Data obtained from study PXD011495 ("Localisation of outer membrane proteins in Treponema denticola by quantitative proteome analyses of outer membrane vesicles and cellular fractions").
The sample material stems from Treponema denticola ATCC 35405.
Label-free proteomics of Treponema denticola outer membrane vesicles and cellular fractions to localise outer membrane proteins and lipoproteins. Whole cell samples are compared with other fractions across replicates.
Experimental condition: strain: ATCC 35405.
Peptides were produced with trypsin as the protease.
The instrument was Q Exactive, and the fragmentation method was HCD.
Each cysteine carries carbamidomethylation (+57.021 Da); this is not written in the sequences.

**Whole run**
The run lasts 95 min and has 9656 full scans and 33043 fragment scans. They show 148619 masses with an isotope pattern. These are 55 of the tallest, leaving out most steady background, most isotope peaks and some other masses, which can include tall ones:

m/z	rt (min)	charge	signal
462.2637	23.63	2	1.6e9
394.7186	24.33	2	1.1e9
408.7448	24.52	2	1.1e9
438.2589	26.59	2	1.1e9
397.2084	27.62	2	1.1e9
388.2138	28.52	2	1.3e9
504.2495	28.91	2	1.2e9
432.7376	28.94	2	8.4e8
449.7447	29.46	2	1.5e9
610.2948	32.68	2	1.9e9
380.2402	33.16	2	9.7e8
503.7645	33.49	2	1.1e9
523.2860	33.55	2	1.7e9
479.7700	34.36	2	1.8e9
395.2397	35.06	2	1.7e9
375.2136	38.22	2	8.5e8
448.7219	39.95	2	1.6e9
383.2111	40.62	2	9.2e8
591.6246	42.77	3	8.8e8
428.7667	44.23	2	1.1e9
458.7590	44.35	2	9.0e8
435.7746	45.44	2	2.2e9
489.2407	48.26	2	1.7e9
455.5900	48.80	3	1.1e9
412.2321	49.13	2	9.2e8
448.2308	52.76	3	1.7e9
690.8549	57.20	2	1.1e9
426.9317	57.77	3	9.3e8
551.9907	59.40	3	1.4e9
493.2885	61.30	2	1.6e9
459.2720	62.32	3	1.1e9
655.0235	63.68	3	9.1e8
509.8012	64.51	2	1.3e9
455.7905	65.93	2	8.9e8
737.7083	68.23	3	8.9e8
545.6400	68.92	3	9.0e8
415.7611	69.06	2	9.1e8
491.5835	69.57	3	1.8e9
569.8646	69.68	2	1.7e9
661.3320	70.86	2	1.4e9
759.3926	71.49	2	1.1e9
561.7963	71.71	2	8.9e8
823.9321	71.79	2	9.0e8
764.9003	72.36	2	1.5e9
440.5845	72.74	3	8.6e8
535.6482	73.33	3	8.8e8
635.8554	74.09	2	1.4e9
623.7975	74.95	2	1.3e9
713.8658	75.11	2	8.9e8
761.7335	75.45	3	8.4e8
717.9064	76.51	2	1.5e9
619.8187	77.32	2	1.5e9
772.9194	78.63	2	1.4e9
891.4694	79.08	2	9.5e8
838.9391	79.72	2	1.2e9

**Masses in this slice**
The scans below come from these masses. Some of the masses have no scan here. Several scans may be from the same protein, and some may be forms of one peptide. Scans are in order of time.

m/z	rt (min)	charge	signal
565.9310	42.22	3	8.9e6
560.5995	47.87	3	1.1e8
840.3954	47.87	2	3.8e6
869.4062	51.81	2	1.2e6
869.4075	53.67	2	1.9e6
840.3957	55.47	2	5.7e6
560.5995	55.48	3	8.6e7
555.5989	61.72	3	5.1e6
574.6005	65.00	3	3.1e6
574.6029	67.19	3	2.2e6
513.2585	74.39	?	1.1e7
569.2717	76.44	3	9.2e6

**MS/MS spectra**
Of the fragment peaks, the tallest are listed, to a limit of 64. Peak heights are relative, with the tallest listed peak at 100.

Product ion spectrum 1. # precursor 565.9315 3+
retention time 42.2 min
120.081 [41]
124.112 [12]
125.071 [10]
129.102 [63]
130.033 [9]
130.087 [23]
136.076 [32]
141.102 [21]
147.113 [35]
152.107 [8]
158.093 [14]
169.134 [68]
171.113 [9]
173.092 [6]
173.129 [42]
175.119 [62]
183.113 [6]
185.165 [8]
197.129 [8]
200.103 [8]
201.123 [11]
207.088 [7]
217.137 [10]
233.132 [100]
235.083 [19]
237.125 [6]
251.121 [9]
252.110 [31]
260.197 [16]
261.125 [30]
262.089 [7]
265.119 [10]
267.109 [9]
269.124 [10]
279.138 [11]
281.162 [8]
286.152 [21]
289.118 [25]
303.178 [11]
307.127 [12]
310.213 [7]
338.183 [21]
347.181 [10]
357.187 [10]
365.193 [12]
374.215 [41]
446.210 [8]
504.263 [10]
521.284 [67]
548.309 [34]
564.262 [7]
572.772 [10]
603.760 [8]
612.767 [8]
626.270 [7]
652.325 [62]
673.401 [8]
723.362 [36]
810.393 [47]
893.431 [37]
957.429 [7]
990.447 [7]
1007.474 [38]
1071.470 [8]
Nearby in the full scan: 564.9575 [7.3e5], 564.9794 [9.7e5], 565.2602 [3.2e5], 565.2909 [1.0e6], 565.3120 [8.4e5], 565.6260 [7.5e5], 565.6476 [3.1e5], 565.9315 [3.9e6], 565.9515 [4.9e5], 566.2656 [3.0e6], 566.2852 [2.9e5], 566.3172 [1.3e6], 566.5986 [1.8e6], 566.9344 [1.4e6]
Top candidate: M(+15.99)IINHNM(+15.99)SAMFAQR - very strong, 99%
Source protein: Flagellin (TDE_1475, Q73MN3)
Fragment matches: a2 at 233.132; y4 at 521.284; y1 at 175.119; y5 at 652.325; y7 at 810.393; b3 at 374.215; imm(F) at 120.081; y9-CH4SO at 1007.474; y8-CH4SO at 893.431; y6 at 723.362; int. NH at 252.110; b2 at 261.125; y2-NH3 at 286.152; y1-NH3 at 158.093; int. INH at 365.193; y2 at 303.178; y4-NH3 at 504.263; y3-NH3 at 357.187; b2-CH4SO at 197.129; y9 at 1071.470; int. AQ at 200.103; y8 at 957.429; b3-CH4SO at 310.213

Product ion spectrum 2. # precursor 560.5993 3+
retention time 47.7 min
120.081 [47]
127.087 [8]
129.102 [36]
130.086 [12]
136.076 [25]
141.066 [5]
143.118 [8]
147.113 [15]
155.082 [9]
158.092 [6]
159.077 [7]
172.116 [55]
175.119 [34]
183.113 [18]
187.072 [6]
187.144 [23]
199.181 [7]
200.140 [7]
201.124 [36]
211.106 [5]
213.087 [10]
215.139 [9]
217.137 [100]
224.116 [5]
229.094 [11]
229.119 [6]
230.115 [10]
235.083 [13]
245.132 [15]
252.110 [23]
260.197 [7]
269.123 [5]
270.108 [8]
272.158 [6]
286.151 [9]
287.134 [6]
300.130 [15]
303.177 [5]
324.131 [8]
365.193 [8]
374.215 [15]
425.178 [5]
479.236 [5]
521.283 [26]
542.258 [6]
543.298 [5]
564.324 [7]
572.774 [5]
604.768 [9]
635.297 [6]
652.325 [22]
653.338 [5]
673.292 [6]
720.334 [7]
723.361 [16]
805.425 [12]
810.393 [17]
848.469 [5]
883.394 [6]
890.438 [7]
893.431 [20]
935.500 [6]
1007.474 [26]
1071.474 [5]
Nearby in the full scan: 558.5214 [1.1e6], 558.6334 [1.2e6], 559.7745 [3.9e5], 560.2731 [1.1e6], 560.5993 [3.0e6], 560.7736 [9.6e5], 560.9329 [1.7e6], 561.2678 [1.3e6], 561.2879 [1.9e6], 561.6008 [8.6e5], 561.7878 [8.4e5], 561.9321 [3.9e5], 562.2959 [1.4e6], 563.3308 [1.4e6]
Compared with scan 1, the neutral mass is about 16.00 Da lighter. Recurring here: that scan's y1, y2, y4, y5, y7 and y9. Shifted by that mass: that scan's b2 to 245.132.
Top candidate: MIINHNM(+15.99)SAMFAQR - very strong, 99%
Source protein: Flagellin (TDE_1475, Q73MN3)
Fragment matches: a2 at 217.137; imm(F) at 120.081; y1 at 175.119; y4 at 521.283; y9-CH4SO at 1007.474; y5 at 652.325; y8-CH4SO at 893.431; y7 at 810.393; b6 at 723.361; b2 at 245.132; y3 at 374.215; y2-NH3 at 286.151; y10++ at 604.768; int. INH at 365.193; y1-NH3 at 158.092; y5-NH3 at 635.297; y9 at 1071.474; int. INHN at 479.236; y2 at 303.177; y10-CH4SO++ at 572.774

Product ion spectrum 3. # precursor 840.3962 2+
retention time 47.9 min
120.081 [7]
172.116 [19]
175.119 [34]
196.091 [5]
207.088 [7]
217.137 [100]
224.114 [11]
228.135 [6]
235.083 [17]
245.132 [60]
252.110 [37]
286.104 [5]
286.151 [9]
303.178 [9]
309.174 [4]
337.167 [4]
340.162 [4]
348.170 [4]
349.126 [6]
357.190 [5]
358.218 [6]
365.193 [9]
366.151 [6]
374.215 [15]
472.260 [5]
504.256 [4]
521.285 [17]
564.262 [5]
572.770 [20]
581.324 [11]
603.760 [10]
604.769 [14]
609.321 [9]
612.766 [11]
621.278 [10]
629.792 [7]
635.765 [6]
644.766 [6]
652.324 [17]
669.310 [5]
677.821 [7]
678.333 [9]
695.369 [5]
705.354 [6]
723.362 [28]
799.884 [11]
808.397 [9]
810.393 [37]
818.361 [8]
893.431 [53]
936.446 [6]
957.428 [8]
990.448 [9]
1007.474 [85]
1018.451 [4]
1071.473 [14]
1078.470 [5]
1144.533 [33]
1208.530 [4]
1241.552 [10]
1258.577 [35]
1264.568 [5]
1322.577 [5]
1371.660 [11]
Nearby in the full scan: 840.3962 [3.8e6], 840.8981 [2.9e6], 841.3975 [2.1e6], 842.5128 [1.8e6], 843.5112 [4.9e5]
The same neutral mass as scan 2, at another charge and at about the same time. Shared peaks include scan 2's y1, y2, y3, y4, y5, y7, y9 and y10++.
Top candidate: MIINHNM(+15.99)SAMFAQR - very strong, 99%
Source protein: Flagellin (TDE_1475, Q73MN3)
Fragment matches: a2 at 217.137; y9-CH4SO at 1007.474; b2 at 245.132; y8-CH4SO at 893.431; y7 at 810.393; int. NH at 252.110; y11-CH4SO at 1258.577; y1 at 175.119; y10-CH4SO at 1144.533; b6 at 723.362; y10-CH4SO++ at 572.770; y5 at 652.324; y4 at 521.285; y3 at 374.215; y10++ at 604.769; y9 at 1071.473; a5 at 581.324; int. NH-CO at 224.114; y12-CH4SO at 1371.660; precursor-CH4SO++ at 808.397; y2 at 303.178; y2-NH3 at 286.151; int. INH at 365.193; b5 at 609.321; b8 at 957.428; imm(F) at 120.081; int. NHN at 366.151; b3 at 358.218; b6-H2O at 705.354; int. IN at 228.135; a6 at 695.369; b4 at 472.260; y3-NH3 at 357.190; y11 at 1322.577; y10 at 1208.530; y4-NH3 at 504.256

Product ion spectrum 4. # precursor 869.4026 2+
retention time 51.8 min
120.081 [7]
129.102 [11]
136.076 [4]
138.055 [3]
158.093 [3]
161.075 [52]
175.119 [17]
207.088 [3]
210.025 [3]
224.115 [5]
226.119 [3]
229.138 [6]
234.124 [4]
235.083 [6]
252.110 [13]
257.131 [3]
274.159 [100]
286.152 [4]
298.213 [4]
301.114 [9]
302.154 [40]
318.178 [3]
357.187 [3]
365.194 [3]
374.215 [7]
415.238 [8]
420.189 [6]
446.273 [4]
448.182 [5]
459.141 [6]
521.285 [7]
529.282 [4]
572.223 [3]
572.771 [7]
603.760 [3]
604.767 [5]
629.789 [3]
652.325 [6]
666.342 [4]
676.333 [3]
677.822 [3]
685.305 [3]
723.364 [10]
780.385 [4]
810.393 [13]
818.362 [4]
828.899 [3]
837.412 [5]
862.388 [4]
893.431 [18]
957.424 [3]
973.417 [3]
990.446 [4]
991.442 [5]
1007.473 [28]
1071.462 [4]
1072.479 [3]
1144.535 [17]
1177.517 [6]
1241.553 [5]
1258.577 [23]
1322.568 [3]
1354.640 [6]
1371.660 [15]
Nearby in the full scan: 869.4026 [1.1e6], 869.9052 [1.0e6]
Against scan 1, this peptide measures about 42.02 Da heavier. Shared peaks include scan 1's y1, y4, y5, y6, y7, y8 and y9.
Top candidate: (+42.01)-M(+15.99)IINHNM(+15.99)SAMFAQR - very strong, 99%
Source protein: Flagellin (TDE_1475, Q73MN3)
Fragment matches: y9-CH4SO at 1007.473; y11-CH4SO at 1258.577; y8-CH4SO at 893.431; y10-CH4SO at 1144.535; y1 at 175.119; y12-CH4SO at 1371.660; y7 at 810.393; y6 at 723.364; y3 at 374.215; imm(F) at 120.081; y4 at 521.285; y10-CH4SO++ at 572.771; y5 at 652.325; y10++ at 604.767; y9 at 1071.462; y2-NH3 at 286.152; y1-NH3 at 158.093; y8 at 957.424; y11 at 1322.568; y3-NH3 at 357.187

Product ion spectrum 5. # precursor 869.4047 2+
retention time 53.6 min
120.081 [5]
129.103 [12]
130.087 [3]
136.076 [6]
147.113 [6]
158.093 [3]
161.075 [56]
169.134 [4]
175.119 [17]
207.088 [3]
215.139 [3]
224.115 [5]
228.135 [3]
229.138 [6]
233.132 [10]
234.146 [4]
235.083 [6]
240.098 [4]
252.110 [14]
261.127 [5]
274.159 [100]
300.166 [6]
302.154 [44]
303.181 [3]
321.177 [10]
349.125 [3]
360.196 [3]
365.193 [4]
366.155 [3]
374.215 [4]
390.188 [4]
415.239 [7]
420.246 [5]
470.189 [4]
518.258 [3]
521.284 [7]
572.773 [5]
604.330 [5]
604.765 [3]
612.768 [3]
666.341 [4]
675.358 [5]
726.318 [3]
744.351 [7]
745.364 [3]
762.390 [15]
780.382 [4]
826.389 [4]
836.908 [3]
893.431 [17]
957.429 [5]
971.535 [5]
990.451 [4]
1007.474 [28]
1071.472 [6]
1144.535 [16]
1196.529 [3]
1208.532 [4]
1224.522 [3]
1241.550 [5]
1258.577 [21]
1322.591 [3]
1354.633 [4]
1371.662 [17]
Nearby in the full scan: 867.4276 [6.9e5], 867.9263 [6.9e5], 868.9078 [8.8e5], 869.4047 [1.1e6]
Same precursor as scan 4, but 2 min later. A modification may sit on another residue here, which would move the fragments between the two sites. Recurring here: scan 4's y1, y3, y4, y8, y9 and y10++.
Top candidate: (+42.01)-M(+15.99)IINHNMSAM(+15.99)FAQR - strong, 85%; alternatively (+42.01)-M(+15.99)IINHNM(+15.99)SAMFAQR - very weak, 5%
Source protein: Flagellin (TDE_1475, Q73MN3)
Fragment matches under the best match: y9-CH4SO at 1007.474; y11-CH4SO at 1258.577; y12-CH4SO at 1371.662; y1 at 175.119; y8-CH4SO at 893.431; y10-CH4SO at 1144.535; y7-CH4SO at 762.390; y4 at 521.284; y9 at 1071.472; y6-CH4SO at 675.358; y10-CH4SO++ at 572.773; imm(F) at 120.081; y8 at 957.429; y3 at 374.215; y7 at 826.389; y10 at 1208.532; y10++ at 604.765; y2 at 303.181; y1-NH3 at 158.093

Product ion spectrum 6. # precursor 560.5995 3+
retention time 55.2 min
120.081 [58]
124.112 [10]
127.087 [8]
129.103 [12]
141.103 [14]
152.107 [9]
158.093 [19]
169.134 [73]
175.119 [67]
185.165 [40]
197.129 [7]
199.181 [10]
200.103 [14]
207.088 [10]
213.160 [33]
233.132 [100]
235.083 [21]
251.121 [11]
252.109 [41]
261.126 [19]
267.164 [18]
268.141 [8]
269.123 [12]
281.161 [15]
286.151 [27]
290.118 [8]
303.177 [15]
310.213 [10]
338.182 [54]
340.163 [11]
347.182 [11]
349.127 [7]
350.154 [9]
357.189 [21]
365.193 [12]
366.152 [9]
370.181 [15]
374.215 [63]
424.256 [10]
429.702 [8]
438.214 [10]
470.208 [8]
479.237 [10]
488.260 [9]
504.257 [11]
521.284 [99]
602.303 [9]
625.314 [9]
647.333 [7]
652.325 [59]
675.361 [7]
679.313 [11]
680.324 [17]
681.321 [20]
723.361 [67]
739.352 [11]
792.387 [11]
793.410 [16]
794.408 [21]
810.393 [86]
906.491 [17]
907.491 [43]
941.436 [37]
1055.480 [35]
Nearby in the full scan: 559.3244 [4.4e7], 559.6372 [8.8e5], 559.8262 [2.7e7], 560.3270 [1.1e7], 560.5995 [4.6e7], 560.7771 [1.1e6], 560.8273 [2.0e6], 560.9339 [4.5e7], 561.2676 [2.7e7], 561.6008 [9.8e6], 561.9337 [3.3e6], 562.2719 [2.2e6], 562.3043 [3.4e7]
The same precursor as scan 2, but 7 min later. A modification may sit on another residue here, which would move the fragments between the two sites. The peaks in common include scan 2's y1, y2, y4, y5 and y7.
Top candidate: M(+15.99)IINHNMSAMFAQR - very strong, 99%
Source protein: Flagellin (TDE_1475, Q73MN3)
Fragment matches: a2 at 233.132; y4 at 521.284; y7 at 810.393; y6 at 723.361; y1 at 175.119; b3 at 374.215; y5 at 652.325; imm(F) at 120.081; int. NH at 252.109; y8 at 941.436; y9 at 1055.480; y2-NH3 at 286.151; y3-NH3 at 357.189; b2 at 261.126; y1-NH3 at 158.093; y2 at 303.177; b6++ at 370.181; int. AQ at 200.103; int. INH at 365.193; y4-NH3 at 504.257; b6 at 739.352; y7-H2O at 792.387; b3-CH4SO at 310.213; int. INHN at 479.237; b4-CH4SO at 424.256; b5 at 625.314; int. AMF at 350.154; b4 at 488.260; int. NHN at 366.152; b8-H2O++ at 470.208; int. MSA at 290.118; b6-CH4SO at 675.361; b2-CH4SO at 197.129

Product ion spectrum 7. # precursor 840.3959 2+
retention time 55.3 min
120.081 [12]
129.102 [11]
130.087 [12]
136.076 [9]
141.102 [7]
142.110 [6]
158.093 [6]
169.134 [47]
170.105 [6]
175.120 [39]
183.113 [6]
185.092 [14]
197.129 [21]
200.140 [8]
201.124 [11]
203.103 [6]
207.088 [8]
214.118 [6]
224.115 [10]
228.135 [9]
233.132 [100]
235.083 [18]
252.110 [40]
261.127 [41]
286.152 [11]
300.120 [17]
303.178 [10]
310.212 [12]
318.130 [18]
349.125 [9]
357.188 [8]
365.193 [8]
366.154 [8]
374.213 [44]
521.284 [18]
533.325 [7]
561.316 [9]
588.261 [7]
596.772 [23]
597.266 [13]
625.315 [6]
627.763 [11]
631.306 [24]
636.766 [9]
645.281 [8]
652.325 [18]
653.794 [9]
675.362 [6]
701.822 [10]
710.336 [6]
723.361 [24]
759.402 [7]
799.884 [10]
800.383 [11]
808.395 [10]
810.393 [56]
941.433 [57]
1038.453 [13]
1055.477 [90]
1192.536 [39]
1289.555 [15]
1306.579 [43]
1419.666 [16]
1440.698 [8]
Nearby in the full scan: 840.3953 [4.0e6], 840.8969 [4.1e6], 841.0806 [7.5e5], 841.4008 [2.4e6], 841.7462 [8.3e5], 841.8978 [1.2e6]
Same neutral mass as scan 6, in a different charge state and at about the same time. Recurring here: scan 6's y1, y2, y4, y5, y6, y7, y8 and y9.
Top candidate: M(+15.99)IINHNMSAMFAQR - very strong, 99%
Source protein: Flagellin (TDE_1475, Q73MN3)
Fragment matches: a2 at 233.132; y9 at 1055.477; y8 at 941.433; y7 at 810.393; b3 at 374.213; b11 at 1306.579; b2 at 261.127; int. NH at 252.110; y10 at 1192.536; y1 at 175.120; y6 at 723.361; y10++ at 596.772; b2-CH4SO at 197.129; y4 at 521.284; y5 at 652.325; y12 at 1419.666; b11-NH3 at 1289.555; y9-NH3 at 1038.453; b3-CH4SO at 310.212; imm(F) at 120.081; y2-NH3 at 286.152; y2 at 303.178; y12-NH3++ at 701.822; precursor-CH4SO++ at 808.395; int. NH-CO at 224.115; b5-CH4SO at 561.316; int. IN at 228.135; b11++ at 653.794; b11-NH3++ at 645.281; int. IN-CO at 200.140; y3-NH3 at 357.188; int. INH at 365.193; int. NHN at 366.154; y10-NH3++ at 588.261; b6-CH4SO at 675.362; y1-NH3 at 158.093; b5 at 625.315; y12++ at 710.336

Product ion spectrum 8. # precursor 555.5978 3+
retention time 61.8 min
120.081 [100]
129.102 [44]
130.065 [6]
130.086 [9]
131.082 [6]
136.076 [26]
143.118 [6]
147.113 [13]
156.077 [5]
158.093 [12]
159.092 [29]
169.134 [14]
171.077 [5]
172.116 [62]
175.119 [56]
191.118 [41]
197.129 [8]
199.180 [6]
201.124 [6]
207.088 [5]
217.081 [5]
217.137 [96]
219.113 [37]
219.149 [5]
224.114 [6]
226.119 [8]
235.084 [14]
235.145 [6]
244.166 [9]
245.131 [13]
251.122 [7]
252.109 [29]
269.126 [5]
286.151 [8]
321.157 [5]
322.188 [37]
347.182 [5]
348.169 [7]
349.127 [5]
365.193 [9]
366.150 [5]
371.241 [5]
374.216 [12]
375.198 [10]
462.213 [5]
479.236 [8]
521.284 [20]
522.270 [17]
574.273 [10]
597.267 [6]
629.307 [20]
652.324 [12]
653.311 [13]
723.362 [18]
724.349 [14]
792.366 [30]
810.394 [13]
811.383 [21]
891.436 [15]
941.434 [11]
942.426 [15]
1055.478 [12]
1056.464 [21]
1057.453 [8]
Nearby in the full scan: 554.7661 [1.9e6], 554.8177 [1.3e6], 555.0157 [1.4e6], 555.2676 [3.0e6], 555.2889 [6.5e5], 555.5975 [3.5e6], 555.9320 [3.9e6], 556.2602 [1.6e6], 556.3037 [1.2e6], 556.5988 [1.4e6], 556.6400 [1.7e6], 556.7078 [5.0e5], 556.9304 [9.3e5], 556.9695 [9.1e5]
Compared with scan 2, this peptide measures about 15.00 Da lighter. Recurring here: that scan's b2, y1, y3, y4, y5 and y7. Shifted by that mass, divided by the ion's charge: that scan's y9 to 1056.464, y10++ to 597.267.
Top candidate: MIINHN(+0.98)MSAMFAQR - moderate, 80%; alternatively MIINHNMSAMFAQ(+0.98)R - very weak, 15%
Source protein: Flagellin (TDE_1475, Q73MN3)
Fragment matches under the best match: imm(F) at 120.081; a2 at 217.137; y1 at 175.119; int. FA-CO at 191.118; int. FA at 219.113; int. NH at 252.109; y9 at 1056.464; y4 at 521.284; y6 at 723.362; b8 at 942.426; b6 at 724.349; y7 at 810.394; b2 at 245.131; y3 at 374.216; y1-NH3 at 158.093; y5 at 652.324; y8 at 941.434; int. INH at 365.193; y2-NH3 at 286.151; y10++ at 597.267; int. NH-CO at 224.114; y8-H2O++ at 462.213

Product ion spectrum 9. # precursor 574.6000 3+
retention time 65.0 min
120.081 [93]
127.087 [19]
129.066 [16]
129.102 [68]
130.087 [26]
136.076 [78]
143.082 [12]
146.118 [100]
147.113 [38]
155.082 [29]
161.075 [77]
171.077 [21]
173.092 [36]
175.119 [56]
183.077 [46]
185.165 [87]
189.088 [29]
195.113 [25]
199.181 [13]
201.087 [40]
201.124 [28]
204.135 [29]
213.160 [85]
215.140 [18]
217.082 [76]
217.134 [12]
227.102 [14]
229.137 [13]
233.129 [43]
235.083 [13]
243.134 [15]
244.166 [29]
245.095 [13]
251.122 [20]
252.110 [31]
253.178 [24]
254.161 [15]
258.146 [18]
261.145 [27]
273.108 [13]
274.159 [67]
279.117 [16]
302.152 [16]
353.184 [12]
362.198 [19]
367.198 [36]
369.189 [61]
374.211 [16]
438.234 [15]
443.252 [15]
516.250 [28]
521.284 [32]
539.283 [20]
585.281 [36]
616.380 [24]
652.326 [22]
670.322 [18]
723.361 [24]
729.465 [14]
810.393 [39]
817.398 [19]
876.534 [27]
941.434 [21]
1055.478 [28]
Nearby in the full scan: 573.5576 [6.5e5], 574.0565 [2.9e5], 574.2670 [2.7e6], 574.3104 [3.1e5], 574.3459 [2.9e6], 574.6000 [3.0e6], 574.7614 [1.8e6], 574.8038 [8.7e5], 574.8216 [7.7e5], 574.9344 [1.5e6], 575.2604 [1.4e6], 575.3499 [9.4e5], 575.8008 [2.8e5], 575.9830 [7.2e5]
Compared with scan 4, this peptide measures about 16.01 Da lighter. Shared peaks include scan 4's y1, y3, y4, y5, y6 and y7. Shifted by that mass: that scan's y8 to 941.434.
Top candidate: (+42.01)-M(+15.99)IINHNMSAMFAQR - strong, 85%
Source protein: Flagellin (TDE_1475, Q73MN3)
Fragment matches: imm(F) at 120.081; y1 at 175.119; y7 at 810.393; y4 at 521.284; y9 at 1055.478; y4++ at 261.145; y6 at 723.361; y5 at 652.326; y8 at 941.434; y3 at 374.211

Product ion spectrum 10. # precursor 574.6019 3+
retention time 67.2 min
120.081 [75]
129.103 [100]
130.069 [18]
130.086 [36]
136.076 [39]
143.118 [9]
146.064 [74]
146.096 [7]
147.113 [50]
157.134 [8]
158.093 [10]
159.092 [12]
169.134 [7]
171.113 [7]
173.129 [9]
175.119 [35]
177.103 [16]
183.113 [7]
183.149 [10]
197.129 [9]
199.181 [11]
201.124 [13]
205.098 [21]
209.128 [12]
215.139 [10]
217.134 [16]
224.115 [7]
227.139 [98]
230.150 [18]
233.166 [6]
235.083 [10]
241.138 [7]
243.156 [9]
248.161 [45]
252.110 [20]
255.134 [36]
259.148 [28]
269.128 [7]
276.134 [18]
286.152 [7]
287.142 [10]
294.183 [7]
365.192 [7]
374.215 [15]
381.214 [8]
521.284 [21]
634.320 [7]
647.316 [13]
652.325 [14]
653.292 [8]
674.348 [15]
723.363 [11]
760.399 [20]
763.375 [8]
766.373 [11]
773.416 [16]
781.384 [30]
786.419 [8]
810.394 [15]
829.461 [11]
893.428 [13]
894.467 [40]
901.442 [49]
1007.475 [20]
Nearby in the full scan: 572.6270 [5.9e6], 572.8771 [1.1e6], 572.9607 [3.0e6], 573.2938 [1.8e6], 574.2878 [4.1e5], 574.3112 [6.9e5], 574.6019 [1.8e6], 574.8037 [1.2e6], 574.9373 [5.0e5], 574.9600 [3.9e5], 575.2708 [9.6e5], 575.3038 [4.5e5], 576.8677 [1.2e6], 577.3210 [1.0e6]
The same precursor as scan 9, but 2 min later. A modification may sit on another residue here, which would move the fragments between the two sites. Shared peaks include that scan's y1, y3, y4, y5, y6 and y7.
Top candidate: (+42.01)-MIINHNM(+15.99)SAMFAQR - very strong, 98%
Source protein: Flagellin (TDE_1475, Q73MN3)
Fragment matches: imm(F) at 120.081; a1 at 146.064; y1 at 175.119; a2 at 259.148; y4 at 521.284; y9-CH4SO at 1007.475; y7 at 810.394; y3 at 374.215; y5 at 652.325; y8-CH4SO at 893.428; y6 at 723.363; y1-NH3 at 158.093; b2 at 287.142; int. INH at 365.192; y2-NH3 at 286.152

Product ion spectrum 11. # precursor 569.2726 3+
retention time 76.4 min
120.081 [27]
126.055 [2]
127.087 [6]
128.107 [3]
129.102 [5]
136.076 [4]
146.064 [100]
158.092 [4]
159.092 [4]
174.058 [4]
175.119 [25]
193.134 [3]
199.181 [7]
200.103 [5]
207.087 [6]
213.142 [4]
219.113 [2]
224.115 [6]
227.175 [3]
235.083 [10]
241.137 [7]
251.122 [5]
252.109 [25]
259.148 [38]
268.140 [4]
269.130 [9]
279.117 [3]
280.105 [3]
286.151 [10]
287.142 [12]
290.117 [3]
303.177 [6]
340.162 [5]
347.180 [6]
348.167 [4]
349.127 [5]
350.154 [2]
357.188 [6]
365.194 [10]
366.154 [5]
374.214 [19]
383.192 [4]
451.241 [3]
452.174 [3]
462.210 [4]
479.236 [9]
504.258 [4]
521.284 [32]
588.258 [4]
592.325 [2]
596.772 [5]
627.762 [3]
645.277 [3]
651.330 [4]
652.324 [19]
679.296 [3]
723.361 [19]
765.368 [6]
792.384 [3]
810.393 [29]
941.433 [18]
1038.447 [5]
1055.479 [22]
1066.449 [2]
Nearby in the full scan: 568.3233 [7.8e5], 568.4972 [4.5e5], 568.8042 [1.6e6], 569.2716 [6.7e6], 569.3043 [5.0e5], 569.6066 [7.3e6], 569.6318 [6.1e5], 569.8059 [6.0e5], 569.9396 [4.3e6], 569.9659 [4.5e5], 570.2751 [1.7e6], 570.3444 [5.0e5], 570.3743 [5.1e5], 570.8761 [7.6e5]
Relative to scan 9, the neutral mass is about 15.98 Da lighter. Recurring here: that scan's y1, y3, y4, y5, y6, y7, y8 and y9.
Top candidate: (+42.01)-MIINHNMSAMFAQR - very strong, 99%
Source protein: Flagellin (TDE_1475, Q73MN3)
Fragment matches: a1 at 146.064; a2 at 259.148; y4 at 521.284; y7 at 810.393; imm(F) at 120.081; y1 at 175.119; int. NH at 252.109; y9 at 1055.479; y3 at 374.214; y6 at 723.361; y5 at 652.324; y8 at 941.433; b2 at 287.142; int. INH at 365.194; y2-NH3 at 286.151; int. INHN at 479.236; b2-H2O at 269.130; int. II-CO at 199.181; b6 at 765.368; y3-NH3 at 357.188; y2 at 303.177; int. NH-CO at 224.115; int. AQ at 200.103; int. NHN at 366.154; y10++ at 596.772; y9-NH3 at 1038.447; int. MF-CO at 251.122; y8-H2O++ at 462.210; b1 at 174.058; y4-NH3 at 504.258; y1-NH3 at 158.092; y10-NH3++ at 588.258; b5 at 651.330; b6++ at 383.192; int. II at 227.175; int. MSA at 290.117; int. MF at 279.117; y7-H2O at 792.384; y11-NH3++ at 645.277; int. FA at 219.113; int. AMF at 350.154

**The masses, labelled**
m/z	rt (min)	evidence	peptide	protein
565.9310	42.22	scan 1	M(+15.99)IINHNM(+15.99)SAMFAQR	Flagellin (Q73MN3)
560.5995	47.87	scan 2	MIINHNM(+15.99)SAMFAQR	Flagellin (Q73MN3)
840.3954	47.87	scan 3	MIINHNM(+15.99)SAMFAQR	Flagellin (Q73MN3)
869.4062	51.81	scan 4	(+42.01)-M(+15.99)IINHNM(+15.99)SAMFAQR	Flagellin (Q73MN3)
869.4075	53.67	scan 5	(+42.01)-M(+15.99)IINHNMSAM(+15.99)FAQR (site uncertain)	Flagellin (Q73MN3)
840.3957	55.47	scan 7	M(+15.99)IINHNMSAMFAQR	Flagellin (Q73MN3)
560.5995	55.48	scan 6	M(+15.99)IINHNMSAMFAQR	Flagellin (Q73MN3)
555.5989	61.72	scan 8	MIINHN(+0.98)MSAMFAQR (site uncertain)	Flagellin (Q73MN3)
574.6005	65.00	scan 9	(+42.01)-M(+15.99)IINHNMSAMFAQR	Flagellin (Q73MN3)
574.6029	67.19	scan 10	(+42.01)-MIINHNM(+15.99)SAMFAQR	Flagellin (Q73MN3)
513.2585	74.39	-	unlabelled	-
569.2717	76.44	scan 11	(+42.01)-MIINHNMSAMFAQR	Flagellin (Q73MN3)